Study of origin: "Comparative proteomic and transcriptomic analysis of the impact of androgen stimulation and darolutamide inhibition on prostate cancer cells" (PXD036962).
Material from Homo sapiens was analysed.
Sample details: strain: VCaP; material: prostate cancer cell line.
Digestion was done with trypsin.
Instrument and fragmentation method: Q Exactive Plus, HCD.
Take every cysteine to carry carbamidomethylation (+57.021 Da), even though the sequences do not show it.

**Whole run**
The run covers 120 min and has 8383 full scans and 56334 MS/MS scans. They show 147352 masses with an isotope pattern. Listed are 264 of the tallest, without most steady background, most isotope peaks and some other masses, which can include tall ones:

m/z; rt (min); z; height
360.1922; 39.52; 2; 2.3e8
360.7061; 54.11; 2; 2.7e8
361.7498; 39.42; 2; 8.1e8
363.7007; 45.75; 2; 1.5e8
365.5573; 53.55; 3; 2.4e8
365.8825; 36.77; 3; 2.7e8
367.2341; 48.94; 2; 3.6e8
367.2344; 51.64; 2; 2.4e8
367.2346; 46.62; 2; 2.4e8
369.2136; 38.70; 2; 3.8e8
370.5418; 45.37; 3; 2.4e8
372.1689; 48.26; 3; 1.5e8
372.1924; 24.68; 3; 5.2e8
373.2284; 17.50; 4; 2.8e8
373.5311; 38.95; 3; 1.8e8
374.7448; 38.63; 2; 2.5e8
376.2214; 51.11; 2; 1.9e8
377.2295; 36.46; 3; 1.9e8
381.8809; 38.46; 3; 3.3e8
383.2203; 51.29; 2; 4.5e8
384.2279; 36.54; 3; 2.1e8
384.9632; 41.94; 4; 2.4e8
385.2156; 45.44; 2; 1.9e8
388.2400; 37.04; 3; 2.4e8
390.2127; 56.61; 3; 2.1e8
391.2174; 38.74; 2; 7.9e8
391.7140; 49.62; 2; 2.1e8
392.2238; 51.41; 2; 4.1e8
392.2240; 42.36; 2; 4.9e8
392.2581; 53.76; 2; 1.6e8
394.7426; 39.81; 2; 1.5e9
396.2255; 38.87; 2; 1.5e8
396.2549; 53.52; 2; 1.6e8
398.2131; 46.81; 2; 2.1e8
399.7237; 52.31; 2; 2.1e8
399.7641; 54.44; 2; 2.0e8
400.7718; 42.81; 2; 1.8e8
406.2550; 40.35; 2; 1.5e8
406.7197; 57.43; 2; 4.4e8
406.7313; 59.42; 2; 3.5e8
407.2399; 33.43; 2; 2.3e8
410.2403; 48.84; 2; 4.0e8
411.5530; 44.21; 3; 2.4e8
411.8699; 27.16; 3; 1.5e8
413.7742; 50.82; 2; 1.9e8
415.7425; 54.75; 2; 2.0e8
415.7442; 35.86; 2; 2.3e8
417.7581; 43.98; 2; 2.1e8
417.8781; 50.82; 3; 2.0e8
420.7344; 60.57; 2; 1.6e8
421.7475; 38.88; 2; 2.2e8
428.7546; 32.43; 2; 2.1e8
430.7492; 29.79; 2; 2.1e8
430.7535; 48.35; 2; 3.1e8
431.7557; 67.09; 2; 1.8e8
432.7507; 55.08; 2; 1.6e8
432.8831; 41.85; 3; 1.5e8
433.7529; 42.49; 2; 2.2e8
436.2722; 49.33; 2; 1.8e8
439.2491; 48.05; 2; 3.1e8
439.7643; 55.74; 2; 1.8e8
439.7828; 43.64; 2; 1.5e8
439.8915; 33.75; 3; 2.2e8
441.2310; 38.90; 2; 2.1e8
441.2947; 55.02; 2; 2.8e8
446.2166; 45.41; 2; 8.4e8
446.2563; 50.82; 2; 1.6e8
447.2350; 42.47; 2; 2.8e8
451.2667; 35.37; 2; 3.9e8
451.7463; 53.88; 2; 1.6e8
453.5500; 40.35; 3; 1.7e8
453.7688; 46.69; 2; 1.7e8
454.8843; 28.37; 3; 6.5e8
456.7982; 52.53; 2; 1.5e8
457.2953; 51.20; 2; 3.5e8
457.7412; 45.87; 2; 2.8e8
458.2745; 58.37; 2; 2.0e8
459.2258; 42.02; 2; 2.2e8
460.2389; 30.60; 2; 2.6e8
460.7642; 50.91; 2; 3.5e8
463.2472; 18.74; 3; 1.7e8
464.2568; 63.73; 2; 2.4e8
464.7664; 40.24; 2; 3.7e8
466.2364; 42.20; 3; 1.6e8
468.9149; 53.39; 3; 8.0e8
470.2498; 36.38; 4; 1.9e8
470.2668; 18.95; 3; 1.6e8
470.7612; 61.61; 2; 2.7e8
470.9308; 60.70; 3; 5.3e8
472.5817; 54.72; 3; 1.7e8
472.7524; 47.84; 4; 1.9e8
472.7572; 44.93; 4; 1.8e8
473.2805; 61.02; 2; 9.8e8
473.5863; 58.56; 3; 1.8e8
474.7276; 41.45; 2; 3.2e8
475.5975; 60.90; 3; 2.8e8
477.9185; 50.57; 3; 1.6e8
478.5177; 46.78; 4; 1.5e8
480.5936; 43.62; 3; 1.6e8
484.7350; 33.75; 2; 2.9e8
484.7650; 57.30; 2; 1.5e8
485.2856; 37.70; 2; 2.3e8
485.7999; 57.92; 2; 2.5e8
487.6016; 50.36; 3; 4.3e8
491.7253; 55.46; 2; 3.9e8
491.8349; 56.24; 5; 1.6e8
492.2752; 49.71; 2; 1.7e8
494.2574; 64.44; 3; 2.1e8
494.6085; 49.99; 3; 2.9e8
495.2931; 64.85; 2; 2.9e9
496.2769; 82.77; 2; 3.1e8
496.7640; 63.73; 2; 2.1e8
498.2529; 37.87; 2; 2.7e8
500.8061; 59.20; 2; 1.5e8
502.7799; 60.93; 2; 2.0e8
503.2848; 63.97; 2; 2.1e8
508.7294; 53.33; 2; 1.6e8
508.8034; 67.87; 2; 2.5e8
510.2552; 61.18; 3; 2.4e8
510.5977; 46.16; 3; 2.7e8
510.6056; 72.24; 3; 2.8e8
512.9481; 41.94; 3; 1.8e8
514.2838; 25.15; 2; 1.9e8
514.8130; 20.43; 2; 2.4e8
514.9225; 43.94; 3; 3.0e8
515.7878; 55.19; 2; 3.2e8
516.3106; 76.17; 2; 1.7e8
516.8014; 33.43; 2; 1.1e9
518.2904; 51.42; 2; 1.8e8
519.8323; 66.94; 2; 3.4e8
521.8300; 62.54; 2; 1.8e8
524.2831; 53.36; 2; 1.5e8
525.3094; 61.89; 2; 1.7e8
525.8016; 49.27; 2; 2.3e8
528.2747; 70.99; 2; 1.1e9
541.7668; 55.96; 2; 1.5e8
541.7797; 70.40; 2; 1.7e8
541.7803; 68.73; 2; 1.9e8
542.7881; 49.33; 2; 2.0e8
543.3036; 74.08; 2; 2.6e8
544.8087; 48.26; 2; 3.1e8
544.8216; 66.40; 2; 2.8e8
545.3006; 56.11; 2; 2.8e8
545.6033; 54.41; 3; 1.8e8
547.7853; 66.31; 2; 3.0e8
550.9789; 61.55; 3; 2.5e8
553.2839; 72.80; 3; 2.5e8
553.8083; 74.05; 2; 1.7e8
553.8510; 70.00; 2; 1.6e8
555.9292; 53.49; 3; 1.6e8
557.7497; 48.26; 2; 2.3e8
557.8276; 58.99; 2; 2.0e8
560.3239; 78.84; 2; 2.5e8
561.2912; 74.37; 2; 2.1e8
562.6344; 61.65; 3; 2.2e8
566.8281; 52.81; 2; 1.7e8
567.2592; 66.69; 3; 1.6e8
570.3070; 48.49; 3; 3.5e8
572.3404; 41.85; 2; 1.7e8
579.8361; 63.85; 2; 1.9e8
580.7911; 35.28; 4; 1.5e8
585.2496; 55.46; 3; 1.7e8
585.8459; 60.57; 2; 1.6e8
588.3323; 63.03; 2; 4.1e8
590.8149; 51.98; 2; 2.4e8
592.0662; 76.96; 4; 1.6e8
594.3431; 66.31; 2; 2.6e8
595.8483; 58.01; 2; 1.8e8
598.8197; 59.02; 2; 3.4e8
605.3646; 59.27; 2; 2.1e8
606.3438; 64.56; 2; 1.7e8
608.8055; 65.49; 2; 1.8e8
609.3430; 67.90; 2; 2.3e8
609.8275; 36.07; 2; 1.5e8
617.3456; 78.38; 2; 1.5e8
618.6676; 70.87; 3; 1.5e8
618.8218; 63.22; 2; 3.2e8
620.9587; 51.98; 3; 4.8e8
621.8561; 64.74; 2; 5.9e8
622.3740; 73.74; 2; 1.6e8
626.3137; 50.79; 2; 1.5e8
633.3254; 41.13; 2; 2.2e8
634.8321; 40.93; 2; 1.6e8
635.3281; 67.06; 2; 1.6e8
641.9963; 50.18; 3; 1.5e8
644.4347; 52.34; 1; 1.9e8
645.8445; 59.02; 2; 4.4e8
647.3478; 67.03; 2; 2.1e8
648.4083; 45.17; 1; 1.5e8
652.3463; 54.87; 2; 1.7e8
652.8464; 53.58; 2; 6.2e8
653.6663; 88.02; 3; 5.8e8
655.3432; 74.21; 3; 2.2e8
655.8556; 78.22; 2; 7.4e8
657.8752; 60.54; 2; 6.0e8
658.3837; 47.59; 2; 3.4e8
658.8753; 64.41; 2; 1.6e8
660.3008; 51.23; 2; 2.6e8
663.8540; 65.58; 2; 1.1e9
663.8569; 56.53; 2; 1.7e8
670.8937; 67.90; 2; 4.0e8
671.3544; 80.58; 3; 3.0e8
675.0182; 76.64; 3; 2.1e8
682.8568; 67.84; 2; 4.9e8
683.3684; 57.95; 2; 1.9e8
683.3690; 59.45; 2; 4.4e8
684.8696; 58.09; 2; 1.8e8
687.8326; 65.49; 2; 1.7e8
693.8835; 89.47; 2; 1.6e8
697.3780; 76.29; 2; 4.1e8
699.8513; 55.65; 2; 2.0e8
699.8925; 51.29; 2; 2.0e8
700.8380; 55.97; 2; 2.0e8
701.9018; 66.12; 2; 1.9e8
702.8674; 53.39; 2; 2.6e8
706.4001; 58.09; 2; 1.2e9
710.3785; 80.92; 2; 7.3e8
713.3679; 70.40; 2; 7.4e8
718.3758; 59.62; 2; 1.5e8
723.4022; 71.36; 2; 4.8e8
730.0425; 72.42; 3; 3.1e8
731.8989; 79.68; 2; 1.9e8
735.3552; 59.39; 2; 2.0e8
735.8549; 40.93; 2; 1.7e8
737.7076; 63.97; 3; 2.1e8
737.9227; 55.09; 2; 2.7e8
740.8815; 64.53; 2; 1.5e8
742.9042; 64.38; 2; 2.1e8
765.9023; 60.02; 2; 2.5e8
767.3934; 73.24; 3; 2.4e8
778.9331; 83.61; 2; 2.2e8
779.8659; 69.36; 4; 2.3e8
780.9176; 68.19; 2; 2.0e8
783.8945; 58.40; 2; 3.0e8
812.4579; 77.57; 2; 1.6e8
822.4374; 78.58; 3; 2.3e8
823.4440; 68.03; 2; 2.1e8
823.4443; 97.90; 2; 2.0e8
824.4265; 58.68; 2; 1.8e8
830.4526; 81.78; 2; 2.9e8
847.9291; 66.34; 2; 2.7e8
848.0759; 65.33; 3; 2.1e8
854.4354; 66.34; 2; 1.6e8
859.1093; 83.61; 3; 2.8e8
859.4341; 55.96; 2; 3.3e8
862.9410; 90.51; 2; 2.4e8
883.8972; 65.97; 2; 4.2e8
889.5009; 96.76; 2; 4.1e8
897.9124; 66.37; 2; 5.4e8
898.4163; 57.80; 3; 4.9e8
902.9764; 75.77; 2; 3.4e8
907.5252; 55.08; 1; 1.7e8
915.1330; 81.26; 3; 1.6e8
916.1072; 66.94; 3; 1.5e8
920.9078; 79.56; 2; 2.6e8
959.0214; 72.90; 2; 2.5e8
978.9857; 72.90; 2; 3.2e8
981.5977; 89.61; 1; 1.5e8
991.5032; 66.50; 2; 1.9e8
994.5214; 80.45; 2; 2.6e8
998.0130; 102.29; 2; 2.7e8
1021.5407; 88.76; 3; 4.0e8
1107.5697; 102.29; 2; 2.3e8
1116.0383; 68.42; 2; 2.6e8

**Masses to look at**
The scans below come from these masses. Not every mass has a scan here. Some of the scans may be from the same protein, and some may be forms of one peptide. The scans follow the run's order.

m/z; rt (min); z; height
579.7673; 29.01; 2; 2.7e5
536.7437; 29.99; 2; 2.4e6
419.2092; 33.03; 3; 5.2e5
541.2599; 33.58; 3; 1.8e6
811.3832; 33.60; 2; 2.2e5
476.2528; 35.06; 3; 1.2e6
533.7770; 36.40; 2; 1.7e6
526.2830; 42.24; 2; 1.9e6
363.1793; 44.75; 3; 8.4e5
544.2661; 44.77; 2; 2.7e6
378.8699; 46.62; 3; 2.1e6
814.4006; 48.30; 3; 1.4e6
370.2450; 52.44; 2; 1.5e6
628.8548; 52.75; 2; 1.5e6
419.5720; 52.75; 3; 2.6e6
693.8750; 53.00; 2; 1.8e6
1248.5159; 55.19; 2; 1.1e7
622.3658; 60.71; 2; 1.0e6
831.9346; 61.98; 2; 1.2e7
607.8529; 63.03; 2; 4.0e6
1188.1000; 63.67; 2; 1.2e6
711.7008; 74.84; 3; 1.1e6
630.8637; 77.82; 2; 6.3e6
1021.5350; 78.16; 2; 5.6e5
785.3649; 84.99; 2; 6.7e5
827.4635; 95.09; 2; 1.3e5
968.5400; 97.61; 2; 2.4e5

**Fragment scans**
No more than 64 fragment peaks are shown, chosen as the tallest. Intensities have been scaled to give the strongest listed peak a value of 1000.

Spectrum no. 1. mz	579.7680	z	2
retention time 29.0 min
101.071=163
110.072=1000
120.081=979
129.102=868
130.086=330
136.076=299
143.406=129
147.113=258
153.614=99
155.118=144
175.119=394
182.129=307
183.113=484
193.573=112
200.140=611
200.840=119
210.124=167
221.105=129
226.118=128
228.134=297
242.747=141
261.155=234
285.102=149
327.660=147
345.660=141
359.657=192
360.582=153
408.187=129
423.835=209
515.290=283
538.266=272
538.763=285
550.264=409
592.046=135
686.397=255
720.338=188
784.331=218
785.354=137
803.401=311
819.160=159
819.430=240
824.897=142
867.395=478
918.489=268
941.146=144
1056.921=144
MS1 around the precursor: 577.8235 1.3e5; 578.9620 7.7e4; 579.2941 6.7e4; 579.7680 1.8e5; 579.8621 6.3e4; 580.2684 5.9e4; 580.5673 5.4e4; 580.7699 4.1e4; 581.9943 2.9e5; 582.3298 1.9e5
Matches: {"QVFSM[Oxidation]AAM[Oxidation]NK": "firm"}
Source protein: Sterile alpha motif domain-containing protein 1 (SAMD1, Q6SPF0)
Assigned peaks:
- 101.071: a1
- 120.081: Imm-F
- 129.102: y1-H2O
- 130.086: y1-NH3
- 147.113: y1
- 200.140: a2
- 210.124: b2-H2O
- 228.134: b2
- 261.155: y2
- 408.187: y3
- 550.264: y5
- 720.338: y7-CH4SO
- 784.331: y7

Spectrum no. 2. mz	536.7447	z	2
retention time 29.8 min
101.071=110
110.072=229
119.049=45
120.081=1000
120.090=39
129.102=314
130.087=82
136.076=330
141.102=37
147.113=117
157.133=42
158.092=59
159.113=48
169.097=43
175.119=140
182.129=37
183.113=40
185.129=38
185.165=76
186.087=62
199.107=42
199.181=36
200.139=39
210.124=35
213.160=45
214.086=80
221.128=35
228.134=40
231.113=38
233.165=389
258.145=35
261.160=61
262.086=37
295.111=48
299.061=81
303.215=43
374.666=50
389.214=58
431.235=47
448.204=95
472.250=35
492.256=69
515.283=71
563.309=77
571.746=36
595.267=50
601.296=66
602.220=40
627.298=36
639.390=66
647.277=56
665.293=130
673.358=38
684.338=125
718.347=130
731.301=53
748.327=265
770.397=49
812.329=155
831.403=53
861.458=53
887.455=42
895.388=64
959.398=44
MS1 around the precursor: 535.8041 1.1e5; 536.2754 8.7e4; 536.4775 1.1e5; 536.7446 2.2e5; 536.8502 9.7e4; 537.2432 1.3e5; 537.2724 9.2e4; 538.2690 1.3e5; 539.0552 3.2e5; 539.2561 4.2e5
Matches: {"LFM[Oxidation]EM[Oxidation]NQK": "firm"}
Source protein: Serine/threonine-protein phosphatase 2A 56 kDa regulatory subunit delta isoform (PPP2R5D, Q14738) (or a close relative)
Assigned peaks:
- 101.071: Imm-Q
- 120.081: Imm-F
- 129.102: y1-H2O
- 130.087: y1-NH3
- 147.113: y1
- 233.165: a2
- 258.145: y2-NH3
- 261.160: b2
- 389.214: y3
- 472.250: y4-CH4SO
- 601.296: y5-CH4SO
- 647.277: y5-H2O
- 665.293: y5
- 748.327: y6-CH4SO
- 812.329: y6
- 959.398: y7

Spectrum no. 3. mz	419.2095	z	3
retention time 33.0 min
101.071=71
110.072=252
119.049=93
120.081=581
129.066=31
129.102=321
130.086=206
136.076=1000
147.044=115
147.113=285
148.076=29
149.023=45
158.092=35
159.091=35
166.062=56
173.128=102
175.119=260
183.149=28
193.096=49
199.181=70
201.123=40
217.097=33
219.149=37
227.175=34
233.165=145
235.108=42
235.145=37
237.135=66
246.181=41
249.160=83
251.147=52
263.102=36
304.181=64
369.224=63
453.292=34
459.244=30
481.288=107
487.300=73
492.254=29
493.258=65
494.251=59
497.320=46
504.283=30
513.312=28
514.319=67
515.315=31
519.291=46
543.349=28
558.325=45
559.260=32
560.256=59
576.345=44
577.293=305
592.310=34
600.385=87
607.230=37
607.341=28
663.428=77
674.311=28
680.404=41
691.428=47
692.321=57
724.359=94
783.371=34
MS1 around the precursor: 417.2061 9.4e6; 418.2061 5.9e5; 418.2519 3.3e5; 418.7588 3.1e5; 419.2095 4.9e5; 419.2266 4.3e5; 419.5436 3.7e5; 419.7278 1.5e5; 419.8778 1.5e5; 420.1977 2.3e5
Matches: {"YGAGYHM[Oxidation]TLVK": "good"}
Source protein: Phospholipid-transporting ATPase ABCA3 (ABCA3, Q99758)
Assigned peaks:
- 110.072: Imm-H
- 129.102: y1-H2O
- 130.086: y1-NH3
- 136.076: Imm-Y
- 147.113: y1
- 193.096: a2
- 246.181: y2
- 304.181: y5^2+
- 543.349: y5-CH4SO
- 607.341: y5
- 680.404: y6-CH4SO

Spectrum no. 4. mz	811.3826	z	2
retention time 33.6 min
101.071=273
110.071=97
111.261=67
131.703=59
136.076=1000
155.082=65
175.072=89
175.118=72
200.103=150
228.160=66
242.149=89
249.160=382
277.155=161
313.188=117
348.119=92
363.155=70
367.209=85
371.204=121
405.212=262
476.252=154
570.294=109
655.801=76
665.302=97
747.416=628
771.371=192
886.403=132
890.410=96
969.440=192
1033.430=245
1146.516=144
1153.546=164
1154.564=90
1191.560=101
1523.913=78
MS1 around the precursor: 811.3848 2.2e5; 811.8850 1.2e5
Matches: {"YLQAIM[Oxidation]DSNAQSHK": "firm"}
Source protein: Phosphatidylinositol-3,5-bisphosphate 3-phosphatase MTMR2 (MTMR2, Q13614)
Assigned peaks:
- 101.071: Imm-Q
- 110.071: Imm-H
- 136.076: Imm-Y
- 200.103: internal QA
- 242.149: internal LQ
- 249.160: a2
- 277.155: b2
- 313.188: internal LQA
- 371.204: y3
- 405.212: b3
- 476.252: b4
- 570.294: y5
- 771.371: y7
- 886.403: y8
- 969.440: y9-CH4SO
- 1033.430: y9
- 1146.516: y10

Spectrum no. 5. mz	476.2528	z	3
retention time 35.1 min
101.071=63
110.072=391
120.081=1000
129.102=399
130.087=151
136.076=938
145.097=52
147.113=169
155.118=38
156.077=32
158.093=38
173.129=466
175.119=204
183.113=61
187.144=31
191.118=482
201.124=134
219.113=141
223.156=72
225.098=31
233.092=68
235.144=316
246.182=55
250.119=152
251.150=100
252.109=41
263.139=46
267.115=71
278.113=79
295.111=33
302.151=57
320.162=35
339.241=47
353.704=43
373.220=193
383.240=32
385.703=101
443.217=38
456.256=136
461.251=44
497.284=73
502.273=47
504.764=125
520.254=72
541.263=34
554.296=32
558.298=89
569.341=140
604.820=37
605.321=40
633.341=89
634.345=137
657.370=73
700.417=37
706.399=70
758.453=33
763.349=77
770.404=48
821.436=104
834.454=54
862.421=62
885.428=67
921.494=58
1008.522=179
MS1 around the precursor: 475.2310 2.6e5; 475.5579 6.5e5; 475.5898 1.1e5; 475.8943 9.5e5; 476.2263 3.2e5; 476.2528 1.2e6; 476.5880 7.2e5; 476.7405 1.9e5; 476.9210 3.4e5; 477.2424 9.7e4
Matches: {"AFTVSSSLHNHVK": "firm"}
Source protein: Zinc finger protein 121 (ZNF121, P58317)
Assigned peaks:
- 110.072: Imm-H
- 120.081: Imm-F
- 129.102: y1-H2O
- 130.087: y1-NH3
- 147.113: y1
- 191.118: a2
- 219.113: b2
- 246.182: y2
- 302.151: b3-H2O
- 320.162: b3
- 383.240: y3
- 461.251: y8^2+
- 497.284: y4
- 504.764: y9^2+
- 554.296: y10^2+
- 604.820: y11^2+
- 605.321: y11^2+ iso1
- 634.345: y5
- 834.454: y7
- 921.494: y8
- 1008.522: y9

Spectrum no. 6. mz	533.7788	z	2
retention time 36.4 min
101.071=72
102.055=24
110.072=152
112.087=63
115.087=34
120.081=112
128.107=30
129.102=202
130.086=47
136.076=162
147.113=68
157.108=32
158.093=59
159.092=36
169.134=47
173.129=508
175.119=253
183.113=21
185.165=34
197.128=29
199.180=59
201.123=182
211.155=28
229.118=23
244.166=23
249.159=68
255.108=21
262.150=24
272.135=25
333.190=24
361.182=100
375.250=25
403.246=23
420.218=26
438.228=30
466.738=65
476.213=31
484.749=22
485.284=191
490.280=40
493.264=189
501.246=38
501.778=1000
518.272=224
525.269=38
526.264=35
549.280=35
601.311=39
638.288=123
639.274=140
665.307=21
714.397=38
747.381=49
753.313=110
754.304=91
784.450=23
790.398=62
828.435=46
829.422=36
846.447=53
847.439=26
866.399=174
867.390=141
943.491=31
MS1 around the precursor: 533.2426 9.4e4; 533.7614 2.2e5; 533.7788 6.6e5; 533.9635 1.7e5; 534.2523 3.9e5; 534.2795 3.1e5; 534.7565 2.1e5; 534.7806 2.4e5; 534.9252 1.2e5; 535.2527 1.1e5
Matches: {"RVFDM[Oxidation]LNR": "tentative"}
Source protein: Eukaryotic initiation factor 4A-I (EIF4A1, P60842) (or a close relative), if the peptide is right
Assigned peaks:
- 112.087: Imm-R-NH3
- 120.081: Imm-F
- 157.108: y1-H2O
- 158.093: y1-NH3
- 175.119: y1
- 272.135: y2-NH3
- 375.250: a3
- 403.246: b3
- 485.284: y4-CH4SO
- 490.280: a4
- 501.246: b4-NH3
- 501.778: parent-CH4SO^2+
- 518.272: b4
- 525.269: parent-NH3^2+
- 549.280: y4
- 601.311: b5-CH4SO
- 665.307: b5
- 714.397: b6-CH4SO
- 747.381: y6-CH4SO
- 828.435: b7-CH4SO
- 846.447: y7-CH4SO

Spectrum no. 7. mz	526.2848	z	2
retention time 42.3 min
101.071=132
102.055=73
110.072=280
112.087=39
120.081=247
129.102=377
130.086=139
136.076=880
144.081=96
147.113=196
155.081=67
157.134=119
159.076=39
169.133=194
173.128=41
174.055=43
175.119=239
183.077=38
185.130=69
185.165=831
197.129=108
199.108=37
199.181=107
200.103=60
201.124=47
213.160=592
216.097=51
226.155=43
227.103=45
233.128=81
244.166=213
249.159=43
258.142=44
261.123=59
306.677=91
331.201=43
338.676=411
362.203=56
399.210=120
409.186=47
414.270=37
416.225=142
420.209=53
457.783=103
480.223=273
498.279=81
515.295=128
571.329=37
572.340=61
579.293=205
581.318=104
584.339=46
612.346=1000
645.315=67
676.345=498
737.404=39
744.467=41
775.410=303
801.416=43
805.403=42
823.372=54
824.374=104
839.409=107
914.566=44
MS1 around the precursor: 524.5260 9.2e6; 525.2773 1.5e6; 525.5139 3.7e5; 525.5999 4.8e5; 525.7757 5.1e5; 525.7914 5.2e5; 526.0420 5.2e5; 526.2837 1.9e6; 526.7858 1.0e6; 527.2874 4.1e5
Matches: {"VLYPVASM[Oxidation]R": "firm"}
Source protein: Phosphatidylinositol-3,5-bisphosphate 3-phosphatase MTMR2 (MTMR2, Q13614) (or a close relative)
Assigned peaks:
- 112.087: Imm-R-NH3
- 136.076: Imm-Y
- 159.076: internal AS
- 169.133: internal PV-CO
- 175.119: y1
- 185.165: a2
- 197.129: internal PV
- 213.160: b2
- 233.128: internal YP-CO
- 261.123: internal YP
- 306.677: y6-CH4SO^2+
- 338.676: y6^2+
- 409.186: y3
- 416.225: y4-CH4SO
- 420.209: y7^2+
- 480.223: y4
- 515.295: y5-CH4SO
- 572.340: b5
- 579.293: y5
- 612.346: y6-CH4SO
- 676.345: y6
- 775.410: y7-CH4SO
- 839.409: y7

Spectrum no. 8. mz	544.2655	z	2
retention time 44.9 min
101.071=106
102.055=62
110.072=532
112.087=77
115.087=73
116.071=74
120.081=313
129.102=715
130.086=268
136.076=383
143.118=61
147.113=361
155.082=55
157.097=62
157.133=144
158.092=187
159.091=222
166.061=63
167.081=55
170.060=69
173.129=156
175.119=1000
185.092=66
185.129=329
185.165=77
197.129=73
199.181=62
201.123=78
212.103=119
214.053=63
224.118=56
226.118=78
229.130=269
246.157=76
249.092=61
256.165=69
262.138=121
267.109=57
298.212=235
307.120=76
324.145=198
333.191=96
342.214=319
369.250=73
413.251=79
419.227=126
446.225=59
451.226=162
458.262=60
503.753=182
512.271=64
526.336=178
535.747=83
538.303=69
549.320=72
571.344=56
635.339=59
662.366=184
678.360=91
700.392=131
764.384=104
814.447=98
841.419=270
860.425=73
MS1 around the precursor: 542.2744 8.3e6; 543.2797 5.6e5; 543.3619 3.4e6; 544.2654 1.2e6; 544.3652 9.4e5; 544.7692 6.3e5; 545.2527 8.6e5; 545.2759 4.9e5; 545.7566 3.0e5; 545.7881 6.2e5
Matches: {"WHELM[Oxidation]LDK": "firm"}
Source protein: Acid ceramidase (ASAH1, Q13510)
Assigned peaks:
- 102.055: Imm-E
- 110.072: Imm-H
- 129.102: y1-H2O
- 130.086: y1-NH3
- 147.113: y1
- 159.091: Imm-W
- 262.138: y2
- 324.145: b2
- 419.227: y7-CH4SO^2+
- 451.226: y7^2+
- 458.262: y4-CH4SO
- 535.747: parent-NH3^2+
- 571.344: y5-CH4SO
- 635.339: y5
- 700.392: y6-CH4SO
- 764.384: y6

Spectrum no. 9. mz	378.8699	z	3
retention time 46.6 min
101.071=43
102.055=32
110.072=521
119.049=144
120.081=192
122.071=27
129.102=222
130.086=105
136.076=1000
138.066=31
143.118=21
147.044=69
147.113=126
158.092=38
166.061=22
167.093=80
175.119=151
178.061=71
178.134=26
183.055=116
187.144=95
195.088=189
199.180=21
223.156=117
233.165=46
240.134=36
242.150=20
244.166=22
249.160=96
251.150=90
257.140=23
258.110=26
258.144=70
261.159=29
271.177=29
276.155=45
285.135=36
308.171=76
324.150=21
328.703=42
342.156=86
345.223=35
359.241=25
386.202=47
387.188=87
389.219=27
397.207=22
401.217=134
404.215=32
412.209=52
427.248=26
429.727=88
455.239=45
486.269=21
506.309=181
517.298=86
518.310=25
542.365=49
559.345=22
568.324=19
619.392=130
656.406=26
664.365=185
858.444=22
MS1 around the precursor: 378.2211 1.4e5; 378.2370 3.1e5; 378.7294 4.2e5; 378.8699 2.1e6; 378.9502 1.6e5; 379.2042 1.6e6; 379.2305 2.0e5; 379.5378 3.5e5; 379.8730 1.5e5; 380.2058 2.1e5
Matches: {"YLGHFLQEK": "firm"}
Source protein: Autophagy-related protein 2 homolog B (ATG2B, Q96BY7)
Assigned peaks:
- 101.071: Imm-Q
- 102.055: Imm-E
- 110.072: Imm-H
- 120.081: Imm-F
- 129.102: y1-H2O
- 130.086: y1-NH3
- 136.076: Imm-Y
- 147.113: y1
- 167.093: internal GH-CO
- 195.088: internal GH
- 233.165: internal FL-CO
- 242.150: internal LQ
- 249.160: a2
- 257.140: internal HF-CO
- 258.110: internal QE
- 258.144: y2-H2O
- 261.159: internal FL
- 276.155: y2
- 285.135: internal HF
- 308.171: internal LGH
- 342.156: internal GHF
- 386.202: y3-H2O
- 387.188: y3-NH3
- 389.219: internal FLQ
- 401.217: y6^2+
- 404.215: y3
- 429.727: y7^2+
- 455.239: internal LGHF
- 486.269: y8^2+
- 517.298: y4
- 664.365: y5
- 858.444: y7

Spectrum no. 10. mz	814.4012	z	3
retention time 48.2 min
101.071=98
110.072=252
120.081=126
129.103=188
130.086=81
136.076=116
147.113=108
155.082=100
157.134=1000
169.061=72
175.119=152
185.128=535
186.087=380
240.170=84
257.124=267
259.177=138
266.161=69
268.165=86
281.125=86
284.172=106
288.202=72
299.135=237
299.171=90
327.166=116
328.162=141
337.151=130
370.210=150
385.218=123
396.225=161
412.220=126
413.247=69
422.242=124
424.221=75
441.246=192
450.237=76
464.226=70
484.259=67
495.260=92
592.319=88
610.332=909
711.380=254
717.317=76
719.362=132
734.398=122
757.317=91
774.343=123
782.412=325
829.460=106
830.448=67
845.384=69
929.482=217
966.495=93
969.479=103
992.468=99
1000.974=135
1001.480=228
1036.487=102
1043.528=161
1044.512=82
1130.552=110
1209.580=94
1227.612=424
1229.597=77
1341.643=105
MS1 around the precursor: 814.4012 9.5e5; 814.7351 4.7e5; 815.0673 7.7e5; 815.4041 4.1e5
Matches: {"AIGQAPSNLTM[Oxidation]NPSNFATPQTHK": "firm"}
Source protein: Nuclear receptor coactivator 6 (NCOA6, Q14686)
Assigned peaks:
- 101.071: Imm-Q
- 110.072: Imm-H
- 120.081: Imm-F
- 129.103: y1-H2O
- 130.086: y1-NH3
- 147.113: y1
- 157.134: a2
- 185.128: b2
- 186.087: internal GQ
- 257.124: internal GQA
- 266.161: y2-H2O
- 281.125: internal PSN-H2O
- 284.172: y2
- 299.135: internal PSN
- 299.171: internal IGQ
- 327.166: internal TPQ
- 370.210: b4
- 385.218: y3
- 412.220: internal PSNL
- 413.247: a5
- 424.221: b5-NH3
- 441.246: b5
- 464.226: internal PQTH
- 495.260: y4-H2O
- 592.319: y5-H2O
- 610.332: y5
- 711.380: y6
- 782.412: y7
- 929.482: y8
- 992.468: y18-NH3^2+
- 1000.974: y18^2+
- 1001.480: y18^2+ iso1
- 1036.487: y19^2+
- 1043.528: y9
- 1130.552: y10
- 1227.612: y11
- 1341.643: y12

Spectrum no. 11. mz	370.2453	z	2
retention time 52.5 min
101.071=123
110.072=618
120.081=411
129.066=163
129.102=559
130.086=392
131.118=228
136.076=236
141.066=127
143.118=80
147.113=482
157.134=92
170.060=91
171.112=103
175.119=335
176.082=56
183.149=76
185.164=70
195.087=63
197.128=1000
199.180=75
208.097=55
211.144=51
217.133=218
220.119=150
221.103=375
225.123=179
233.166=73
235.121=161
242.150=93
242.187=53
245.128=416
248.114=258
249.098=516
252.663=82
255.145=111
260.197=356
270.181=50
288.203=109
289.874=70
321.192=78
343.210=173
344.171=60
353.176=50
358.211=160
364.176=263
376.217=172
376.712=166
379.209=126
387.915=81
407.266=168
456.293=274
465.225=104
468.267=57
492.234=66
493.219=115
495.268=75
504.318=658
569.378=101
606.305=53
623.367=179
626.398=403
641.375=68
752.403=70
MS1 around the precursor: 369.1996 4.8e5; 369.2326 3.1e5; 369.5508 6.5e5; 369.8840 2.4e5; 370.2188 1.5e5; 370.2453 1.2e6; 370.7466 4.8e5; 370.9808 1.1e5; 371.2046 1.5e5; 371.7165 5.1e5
Matches: {"LGLLAPR": "good"}
Source protein: GAS2-like protein 1 (GAS2L1, Q99501)
Assigned peaks:
- 143.118: a2
- 171.112: b2
- 175.119: y1
- 255.145: y2-NH3
- 343.210: y3
- 456.293: y4
- 569.378: y5
- 626.398: y6

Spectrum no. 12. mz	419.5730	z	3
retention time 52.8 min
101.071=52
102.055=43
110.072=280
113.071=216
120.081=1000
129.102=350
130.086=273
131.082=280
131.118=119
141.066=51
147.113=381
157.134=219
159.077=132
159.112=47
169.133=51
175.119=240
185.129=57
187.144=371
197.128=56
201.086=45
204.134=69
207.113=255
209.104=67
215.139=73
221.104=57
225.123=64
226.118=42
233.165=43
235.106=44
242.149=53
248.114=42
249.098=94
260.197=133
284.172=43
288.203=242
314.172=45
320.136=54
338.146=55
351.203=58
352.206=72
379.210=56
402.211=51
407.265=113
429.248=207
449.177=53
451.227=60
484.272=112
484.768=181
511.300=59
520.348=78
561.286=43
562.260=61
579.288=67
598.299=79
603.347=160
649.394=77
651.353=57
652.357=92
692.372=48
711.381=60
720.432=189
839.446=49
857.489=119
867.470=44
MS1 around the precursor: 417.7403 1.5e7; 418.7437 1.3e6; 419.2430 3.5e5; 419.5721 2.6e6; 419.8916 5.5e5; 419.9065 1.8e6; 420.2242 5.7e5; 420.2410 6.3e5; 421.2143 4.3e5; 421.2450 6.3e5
Matches: {"GTLQHAEIFLK": "firm"}
Source protein: Cystathionine gamma-lyase (CTH, P32929)
Assigned peaks:
- 101.071: Imm-Q
- 102.055: Imm-E
- 110.072: Imm-H
- 120.081: Imm-F
- 129.102: y1-H2O
- 130.086: y1-NH3
- 131.082: a2
- 141.066: b2-H2O
- 147.113: y1
- 159.077: b2
- 187.144: internal TL-CO
- 197.128: internal TL-H2O
- 201.086: internal AE
- 204.134: y3^2+
- 209.104: internal HA
- 215.139: internal TL
- 242.149: internal LQ
- 260.197: y2
- 314.172: internal AEI
- 320.136: internal HAE-H2O
- 338.146: internal HAE
- 352.206: y6-NH3^2+
- 379.210: internal LQH
- 407.265: y3
- 429.248: y7^2+
- 451.227: internal HAEI
- 484.272: y8-H2O^2+
- 484.768: y8-NH3^2+
- 520.348: y4
- 649.394: y5
- 720.432: y6
- 857.489: y7

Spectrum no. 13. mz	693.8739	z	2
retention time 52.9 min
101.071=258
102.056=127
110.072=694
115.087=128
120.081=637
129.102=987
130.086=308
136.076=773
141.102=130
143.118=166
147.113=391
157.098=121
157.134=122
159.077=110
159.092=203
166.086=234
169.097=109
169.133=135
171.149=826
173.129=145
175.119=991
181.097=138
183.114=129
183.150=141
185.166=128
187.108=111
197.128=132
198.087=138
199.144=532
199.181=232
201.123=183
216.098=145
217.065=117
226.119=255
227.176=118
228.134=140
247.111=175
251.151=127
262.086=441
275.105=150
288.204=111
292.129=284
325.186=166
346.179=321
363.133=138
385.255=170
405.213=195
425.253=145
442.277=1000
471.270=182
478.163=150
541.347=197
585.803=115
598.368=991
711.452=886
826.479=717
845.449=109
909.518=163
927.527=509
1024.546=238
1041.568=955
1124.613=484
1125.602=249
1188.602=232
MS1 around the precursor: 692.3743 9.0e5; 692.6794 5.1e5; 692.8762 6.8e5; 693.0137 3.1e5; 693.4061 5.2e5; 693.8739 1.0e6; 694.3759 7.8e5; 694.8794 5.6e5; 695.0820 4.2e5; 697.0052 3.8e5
Matches: {"VVM[Oxidation]NTDLGVGPIR": "firm"}
Source protein: Trafficking protein particle complex subunit 1 (TRAPPC1, Q9Y5R8)
Assigned peaks:
- 129.102: internal GV-CO
- 157.098: internal GV
- 171.149: a2
- 175.119: y1
- 198.087: internal NT-H2O
- 199.144: b2
- 216.098: internal NT
- 247.111: internal VM[Oxidation]
- 262.086: internal M[Oxidation]N
- 288.204: y2
- 346.179: b3
- 363.133: internal M[Oxidation]NT
- 385.255: y3
- 425.253: y4-NH3
- 442.277: y4
- 478.163: internal M[Oxidation]NTD
- 541.347: y5
- 585.803: y11-H2O^2+
- 598.368: y6
- 711.452: y7
- 826.479: y8
- 909.518: y9-H2O
- 927.527: y9
- 1024.546: y10-NH3
- 1041.568: y10
- 1124.613: y11-CH4SO
- 1188.602: y11

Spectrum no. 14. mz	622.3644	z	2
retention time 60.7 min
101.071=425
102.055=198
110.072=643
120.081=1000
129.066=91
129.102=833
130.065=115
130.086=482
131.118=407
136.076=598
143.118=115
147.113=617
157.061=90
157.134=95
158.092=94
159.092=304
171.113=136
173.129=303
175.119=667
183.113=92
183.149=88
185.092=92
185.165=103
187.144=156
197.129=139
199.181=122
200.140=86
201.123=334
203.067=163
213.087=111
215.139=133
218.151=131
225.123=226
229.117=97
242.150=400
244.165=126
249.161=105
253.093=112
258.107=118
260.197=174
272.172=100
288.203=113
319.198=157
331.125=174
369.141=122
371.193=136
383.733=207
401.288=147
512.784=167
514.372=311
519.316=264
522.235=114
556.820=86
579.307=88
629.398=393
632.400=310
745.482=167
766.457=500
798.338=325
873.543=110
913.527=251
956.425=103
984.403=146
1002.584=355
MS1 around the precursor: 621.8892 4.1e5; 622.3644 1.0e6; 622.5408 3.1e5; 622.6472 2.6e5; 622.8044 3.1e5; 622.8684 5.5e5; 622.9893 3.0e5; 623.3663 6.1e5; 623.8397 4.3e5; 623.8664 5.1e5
Matches: {"LQEQILSLTAK": "firm"}
Source protein: Protein AF-17 (MLLT6, P55198)
Assigned peaks:
- 101.071: Imm-Q
- 102.055: Imm-E
- 129.102: y1-H2O
- 130.086: y1-NH3
- 147.113: y1
- 200.140: y2-H2O
- 201.123: y2-NH3
- 218.151: y2
- 225.123: b2-NH3
- 242.150: b2
- 319.198: y3
- 371.193: b3
- 519.316: y5
- 556.820: y10-H2O^2+
- 632.400: y6
- 745.482: y7
- 873.543: y8
- 1002.584: y9

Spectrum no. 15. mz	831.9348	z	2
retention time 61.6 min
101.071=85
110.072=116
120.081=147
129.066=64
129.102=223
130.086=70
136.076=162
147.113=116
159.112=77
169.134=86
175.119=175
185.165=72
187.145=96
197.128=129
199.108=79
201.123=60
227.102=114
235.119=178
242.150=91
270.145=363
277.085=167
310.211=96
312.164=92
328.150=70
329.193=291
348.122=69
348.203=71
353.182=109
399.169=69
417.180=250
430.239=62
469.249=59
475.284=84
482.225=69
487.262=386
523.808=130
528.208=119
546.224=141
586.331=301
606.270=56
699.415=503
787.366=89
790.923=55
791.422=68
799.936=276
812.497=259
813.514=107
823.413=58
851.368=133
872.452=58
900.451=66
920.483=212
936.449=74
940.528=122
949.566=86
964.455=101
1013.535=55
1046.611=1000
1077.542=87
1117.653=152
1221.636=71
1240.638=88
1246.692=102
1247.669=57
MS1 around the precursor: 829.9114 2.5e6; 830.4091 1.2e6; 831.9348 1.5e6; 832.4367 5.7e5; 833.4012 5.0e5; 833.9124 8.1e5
Matches: {"[Formyl]-LQM[Oxidation]EAPHIIVGTPGR": "good"}
Source protein: Eukaryotic initiation factor 4A-I (EIF4A1, P60842)
Assigned peaks:
- 101.071: Imm-Q
- 110.072: Imm-H
- 175.119: y1
- 199.108: internal TP
- 235.119: internal PH
- 242.150: a2
- 270.145: b2
- 277.085: internal M[Oxidation]E
- 312.164: y3-NH3
- 329.193: y3
- 348.122: internal M[Oxidation]EA
- 348.203: internal PHI
- 353.182: b3-CH4SO
- 399.169: b3-H2O
- 417.180: b3
- 430.239: y4
- 469.249: y5-H2O
- 475.284: y9^2+
- 482.225: b4-CH4SO
- 487.262: y5
- 523.808: y10^2+
- 528.208: b4-H2O
- 546.224: b4
- 586.331: y6
- 699.415: y7
- 799.936: parent-CH4SO^2+
- 812.497: y8
- 851.368: b7
- 949.566: y9
- 964.455: b8
- 1046.611: y10
- 1077.542: b9
- 1117.653: y11
- 1246.692: y12

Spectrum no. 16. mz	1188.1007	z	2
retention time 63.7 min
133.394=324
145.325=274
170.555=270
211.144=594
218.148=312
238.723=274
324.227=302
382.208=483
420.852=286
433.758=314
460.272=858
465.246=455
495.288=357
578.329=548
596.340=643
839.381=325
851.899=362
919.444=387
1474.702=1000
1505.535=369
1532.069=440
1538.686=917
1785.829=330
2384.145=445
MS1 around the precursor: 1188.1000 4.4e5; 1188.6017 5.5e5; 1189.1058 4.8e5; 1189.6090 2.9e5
Matches: {"LPIGNTIQPSQAATFM[Oxidation]NDAIEK": "good"}
Source protein: U4/U6 small nuclear ribonucleoprotein Prp3 (PRPF3, O43395)
Assigned peaks:
- 211.144: b2
- 324.227: b3
- 382.208: internal PIGN
- 460.272: y4
- 495.288: b5
- 578.329: b6-H2O
- 596.340: b6
- 919.444: y8-CH4SO
- 1474.702: y14-CH4SO
- 1538.686: y14

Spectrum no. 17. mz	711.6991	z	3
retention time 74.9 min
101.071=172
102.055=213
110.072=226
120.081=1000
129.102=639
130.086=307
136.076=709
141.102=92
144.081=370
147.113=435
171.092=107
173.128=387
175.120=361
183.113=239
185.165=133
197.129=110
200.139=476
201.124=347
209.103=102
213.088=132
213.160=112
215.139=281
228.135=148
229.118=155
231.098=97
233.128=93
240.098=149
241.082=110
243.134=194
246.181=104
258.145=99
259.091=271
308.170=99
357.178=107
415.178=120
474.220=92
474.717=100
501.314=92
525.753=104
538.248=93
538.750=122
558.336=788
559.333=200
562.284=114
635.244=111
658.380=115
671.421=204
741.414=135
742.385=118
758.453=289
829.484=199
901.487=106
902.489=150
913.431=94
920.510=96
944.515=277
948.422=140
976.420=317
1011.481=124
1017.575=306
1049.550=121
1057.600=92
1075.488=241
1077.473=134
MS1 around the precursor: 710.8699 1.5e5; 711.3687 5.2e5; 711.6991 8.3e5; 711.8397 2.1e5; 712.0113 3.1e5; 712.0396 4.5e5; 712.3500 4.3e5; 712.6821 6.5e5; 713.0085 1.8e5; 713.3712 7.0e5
Matches: {"SM[Oxidation]ERDPPFVLDASLGVINR isolated at M+1": "firm"}
Source protein: Phosphatidylinositol-3,5-bisphosphate 3-phosphatase MTMR2 (MTMR2, Q13614)
Assigned peaks:
- 102.055: Imm-E
- 120.081: Imm-F
- 175.120: y1
- 258.145: internal SLG
- 415.178: b7^2+
- 501.314: y4
- 538.248: b9^2+
- 538.750: b9^2+ iso1
- 558.336: y5
- 635.244: b5
- 671.421: y6
- 758.453: y7
- 829.484: y8
- 944.515: y9
- 948.422: a8
- 976.420: b8
- 1057.600: y10
- 1075.488: b9

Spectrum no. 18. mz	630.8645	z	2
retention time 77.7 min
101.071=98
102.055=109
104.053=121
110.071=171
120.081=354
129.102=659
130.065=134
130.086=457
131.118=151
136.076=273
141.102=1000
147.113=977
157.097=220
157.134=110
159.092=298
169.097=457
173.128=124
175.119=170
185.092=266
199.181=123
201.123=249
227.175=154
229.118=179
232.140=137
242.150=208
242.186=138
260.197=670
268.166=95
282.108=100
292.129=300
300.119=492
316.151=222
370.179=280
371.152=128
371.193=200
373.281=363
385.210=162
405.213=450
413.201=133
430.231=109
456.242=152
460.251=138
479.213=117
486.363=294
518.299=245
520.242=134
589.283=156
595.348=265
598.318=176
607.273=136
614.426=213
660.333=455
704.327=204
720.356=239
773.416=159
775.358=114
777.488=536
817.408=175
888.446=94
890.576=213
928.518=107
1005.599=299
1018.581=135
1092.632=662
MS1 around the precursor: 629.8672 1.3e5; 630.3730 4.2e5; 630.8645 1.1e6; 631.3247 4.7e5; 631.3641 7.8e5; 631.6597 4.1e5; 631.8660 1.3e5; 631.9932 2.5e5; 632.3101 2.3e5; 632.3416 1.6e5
Matches: {"APSDLYQIILK": "firm"}
Source protein: Calpain-1 catalytic subunit (CAPN1, P07384)
Assigned peaks:
- 101.071: Imm-Q
- 129.102: y1-H2O
- 130.086: y1-NH3
- 136.076: Imm-Y
- 141.102: a2
- 147.113: y1
- 157.097: internal PS-CO
- 169.097: b2
- 185.092: internal PS
- 199.181: internal II-CO
- 201.123: internal DL-CO
- 227.175: internal II
- 229.118: internal DL
- 242.150: internal QI
- 242.186: y2-H2O
- 260.197: y2
- 282.108: internal PSD-H2O
- 292.129: internal YQ
- 300.119: internal PSD
- 316.151: internal SDL
- 371.152: b4
- 373.281: y3
- 405.213: internal LYQ
- 413.201: internal PSDL
- 479.213: internal SDLY
- 486.363: y4
- 518.299: internal LYQI
- 520.242: internal DLYQ
- 595.348: y10^2+
- 614.426: y5
- 704.327: internal PSDLYQ
- 775.358: b7
- 777.488: y6
- 888.446: b8
- 890.576: y7
- 1005.599: y8
- 1092.632: y9

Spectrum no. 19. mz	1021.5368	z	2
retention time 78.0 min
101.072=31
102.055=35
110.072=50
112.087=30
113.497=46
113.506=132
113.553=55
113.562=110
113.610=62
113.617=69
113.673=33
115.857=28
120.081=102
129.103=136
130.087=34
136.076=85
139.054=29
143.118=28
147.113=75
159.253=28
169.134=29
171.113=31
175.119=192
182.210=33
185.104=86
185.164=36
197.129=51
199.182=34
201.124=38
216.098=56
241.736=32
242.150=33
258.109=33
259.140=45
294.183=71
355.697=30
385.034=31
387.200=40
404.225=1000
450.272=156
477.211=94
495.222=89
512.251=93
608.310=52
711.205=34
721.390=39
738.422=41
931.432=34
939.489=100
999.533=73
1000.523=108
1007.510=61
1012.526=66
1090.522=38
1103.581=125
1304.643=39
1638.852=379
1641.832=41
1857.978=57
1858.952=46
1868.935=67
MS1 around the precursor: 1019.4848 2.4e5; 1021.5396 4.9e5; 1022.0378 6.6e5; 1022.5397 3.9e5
Matches: {"[Formyl]-RPTELLSNPQFIVDGATR": "tentative"}
Source protein: Calpain-1 catalytic subunit (CAPN1, P07384), if the peptide is right
Assigned peaks:
- 101.072: Imm-Q
- 102.055: Imm-E
- 112.087: Imm-R-NH3
- 120.081: Imm-F
- 175.119: y1
- 185.104: b1
- 201.124: internal LS
- 259.140: y2-NH3
- 387.200: y4-NH3
- 404.225: y4
- 495.222: b4-NH3
- 512.251: b4
- 608.310: b5-NH3
- 721.390: b6-NH3
- 738.422: b6
- 939.489: b8
- 1012.526: parent-H2O^2+
- 1103.581: y10
- 1304.643: y12
- 1638.852: b14
- 1641.832: y15-H2O
- 1857.978: y17

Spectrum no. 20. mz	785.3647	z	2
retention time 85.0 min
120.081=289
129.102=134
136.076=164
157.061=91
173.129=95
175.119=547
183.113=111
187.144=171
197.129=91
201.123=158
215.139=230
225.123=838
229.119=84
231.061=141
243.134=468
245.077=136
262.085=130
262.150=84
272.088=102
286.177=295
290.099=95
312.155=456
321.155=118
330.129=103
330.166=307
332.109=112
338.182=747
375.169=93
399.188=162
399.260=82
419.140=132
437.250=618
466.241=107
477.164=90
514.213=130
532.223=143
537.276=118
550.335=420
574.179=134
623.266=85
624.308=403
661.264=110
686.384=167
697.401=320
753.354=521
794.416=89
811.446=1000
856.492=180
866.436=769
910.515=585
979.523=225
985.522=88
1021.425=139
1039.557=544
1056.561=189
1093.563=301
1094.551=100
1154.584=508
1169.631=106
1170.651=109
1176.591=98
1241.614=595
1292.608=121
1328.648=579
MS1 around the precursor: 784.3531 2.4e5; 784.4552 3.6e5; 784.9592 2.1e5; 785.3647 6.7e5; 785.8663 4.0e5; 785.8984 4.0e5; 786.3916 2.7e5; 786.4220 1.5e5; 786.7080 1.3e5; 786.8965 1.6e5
Matches: {"N[Deamidated]DVM[Oxidation]NLLESAGFSR": "firm"}
Source protein: Structural maintenance of chromosomes protein 3 (SMC3, Q9UQE7)
Assigned peaks:
- 120.081: Imm-F
- 175.119: y1
- 231.061: b2
- 262.150: y2
- 312.155: internal LES-H2O
- 330.129: b3
- 330.166: internal LES
- 375.169: internal M[Oxidation]NL
- 466.241: y4
- 477.164: b4
- 537.276: y5
- 574.179: b5-NH3
- 624.308: y6
- 753.354: y7
- 866.436: y8
- 979.523: y9
- 1093.563: y10

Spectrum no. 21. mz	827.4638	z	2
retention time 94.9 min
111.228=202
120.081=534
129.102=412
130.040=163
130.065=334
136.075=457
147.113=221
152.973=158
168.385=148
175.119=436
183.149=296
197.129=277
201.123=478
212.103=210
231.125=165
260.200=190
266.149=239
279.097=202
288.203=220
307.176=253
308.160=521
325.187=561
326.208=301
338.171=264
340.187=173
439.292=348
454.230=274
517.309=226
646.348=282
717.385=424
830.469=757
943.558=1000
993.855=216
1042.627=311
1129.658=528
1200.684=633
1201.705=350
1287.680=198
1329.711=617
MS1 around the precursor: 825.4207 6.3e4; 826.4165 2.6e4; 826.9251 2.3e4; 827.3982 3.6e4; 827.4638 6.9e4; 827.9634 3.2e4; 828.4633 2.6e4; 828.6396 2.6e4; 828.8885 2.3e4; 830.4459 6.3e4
Matches: {"NPIEASVLLAEASLAR": "firm"}
Source protein: PAN2-PAN3 deadenylation complex catalytic subunit PAN2 (PAN2, Q504Q3)
Assigned peaks:
- 175.119: y1
- 201.123: internal SL
- 212.103: b2
- 307.176: b3-H2O
- 308.160: b3-NH3
- 325.187: b3
- 340.187: internal PIE
- 454.230: b4
- 517.309: y5
- 646.348: y6
- 717.385: y7
- 830.469: y8
- 943.558: y9
- 1042.627: y10
- 1129.658: y11
- 1200.684: y12

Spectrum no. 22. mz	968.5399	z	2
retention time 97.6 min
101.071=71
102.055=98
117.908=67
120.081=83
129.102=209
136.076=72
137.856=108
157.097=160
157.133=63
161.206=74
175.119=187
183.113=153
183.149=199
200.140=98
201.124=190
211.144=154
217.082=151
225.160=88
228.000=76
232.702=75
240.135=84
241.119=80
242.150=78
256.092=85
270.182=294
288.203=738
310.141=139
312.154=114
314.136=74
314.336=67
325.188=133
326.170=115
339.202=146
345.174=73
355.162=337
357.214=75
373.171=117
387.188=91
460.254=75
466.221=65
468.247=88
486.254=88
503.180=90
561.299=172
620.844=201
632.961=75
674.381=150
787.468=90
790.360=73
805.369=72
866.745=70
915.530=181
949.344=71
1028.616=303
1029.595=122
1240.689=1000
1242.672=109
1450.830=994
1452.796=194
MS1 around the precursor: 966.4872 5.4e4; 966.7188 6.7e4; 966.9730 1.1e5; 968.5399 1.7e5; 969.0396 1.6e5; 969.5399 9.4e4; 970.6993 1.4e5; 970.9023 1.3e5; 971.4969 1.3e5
Matches: {"GVLSEPLPDLQLLTGDIR": "firm"}
Source protein: Astrotactin-2 (ASTN2, O75129)
Assigned peaks:
- 101.071: Imm-Q
- 102.055: Imm-E
- 129.102: a2
- 157.097: b2
- 175.119: y1
- 183.113: internal LS-H2O
- 183.149: internal PL-CO
- 201.124: internal LS
- 211.144: internal PL
- 217.082: internal SE
- 242.150: internal LQ
- 270.182: b3
- 288.203: y2
- 314.136: internal SEP
- 326.170: internal LPD
- 339.202: b4-H2O
- 357.214: b4
- 387.188: internal LTGD
- 460.254: y4
- 468.247: b5-H2O
- 486.254: b5
- 561.299: y5
- 620.844: y11^2+
- 674.381: y6
- 787.468: y7
- 915.530: y8
- 1028.616: y9
- 1240.689: y11
- 1450.830: y13

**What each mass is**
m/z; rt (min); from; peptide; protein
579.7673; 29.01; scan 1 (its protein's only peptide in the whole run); QVFSM[Oxidation]AAM[Oxidation]NK; SAMD1 (rests on one peptide)
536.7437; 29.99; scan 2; LFM[Oxidation]EM[Oxidation]NQK; PPP2R5D (or a close relative)
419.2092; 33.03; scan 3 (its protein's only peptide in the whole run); YGAGYHM[Oxidation]TLVK; ABCA3 (rests on one peptide)
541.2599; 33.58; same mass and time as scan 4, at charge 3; YLQAIM[Oxidation]DSNAQSHK; MTMR2
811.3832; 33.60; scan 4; YLQAIM[Oxidation]DSNAQSHK; MTMR2
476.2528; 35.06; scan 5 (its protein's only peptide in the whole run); AFTVSSSLHNHVK; ZNF121 (rests on one peptide)
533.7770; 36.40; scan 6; RVFDM[Oxidation]LNR (uncertain); EIF4A1 (or a close relative), if the peptide is right
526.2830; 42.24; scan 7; VLYPVASM[Oxidation]R; MTMR2 (or a close relative)
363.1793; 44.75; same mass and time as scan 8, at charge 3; WHELM[Oxidation]LDK; ASAH1
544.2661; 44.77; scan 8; WHELM[Oxidation]LDK; ASAH1
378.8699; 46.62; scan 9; YLGHFLQEK; ATG2B
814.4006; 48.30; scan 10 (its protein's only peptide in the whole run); AIGQAPSNLTM[Oxidation]NPSNFATPQTHK; NCOA6 (rests on one peptide)
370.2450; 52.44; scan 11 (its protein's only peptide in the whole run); LGLLAPR; GAS2L1 (rests on one peptide)
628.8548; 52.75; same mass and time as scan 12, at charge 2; GTLQHAEIFLK; CTH
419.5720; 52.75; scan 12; GTLQHAEIFLK; CTH
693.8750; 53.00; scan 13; VVM[Oxidation]NTDLGVGPIR; TRAPPC1
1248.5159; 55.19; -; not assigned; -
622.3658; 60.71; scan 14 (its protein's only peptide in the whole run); LQEQILSLTAK; MLLT6 (rests on one peptide)
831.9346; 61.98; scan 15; [Formyl]-LQM[Oxidation]EAPHIIVGTPGR; EIF4A1
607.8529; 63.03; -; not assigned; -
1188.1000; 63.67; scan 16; LPIGNTIQPSQAATFM[Oxidation]NDAIEK; PRPF3
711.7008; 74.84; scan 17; SM[Oxidation]ERDPPFVLDASLGVINR isolated at M+1; MTMR2
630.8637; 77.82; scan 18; APSDLYQIILK; CAPN1
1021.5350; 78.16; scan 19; [Formyl]-RPTELLSNPQFIVDGATR (only a guess); CAPN1, if the peptide is right
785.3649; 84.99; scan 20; N[Deamidated]DVM[Oxidation]NLLESAGFSR; SMC3
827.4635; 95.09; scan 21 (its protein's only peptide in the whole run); NPIEASVLLAEASLAR; PAN2 (rests on one peptide)
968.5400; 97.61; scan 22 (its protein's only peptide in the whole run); GVLSEPLPDLQLLTGDIR; ASTN2 (rests on one peptide)

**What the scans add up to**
- Scans 4, 7 and 17: 3 peptides of Phosphatidylinositol-3,5-bisphosphate 3-phosphatase MTMR2 (MTMR2, Q13614). These scans cover residues 116-134, 302-315 and 563-571 of its 643 residues. 1 of the peptides could also come from a close relative.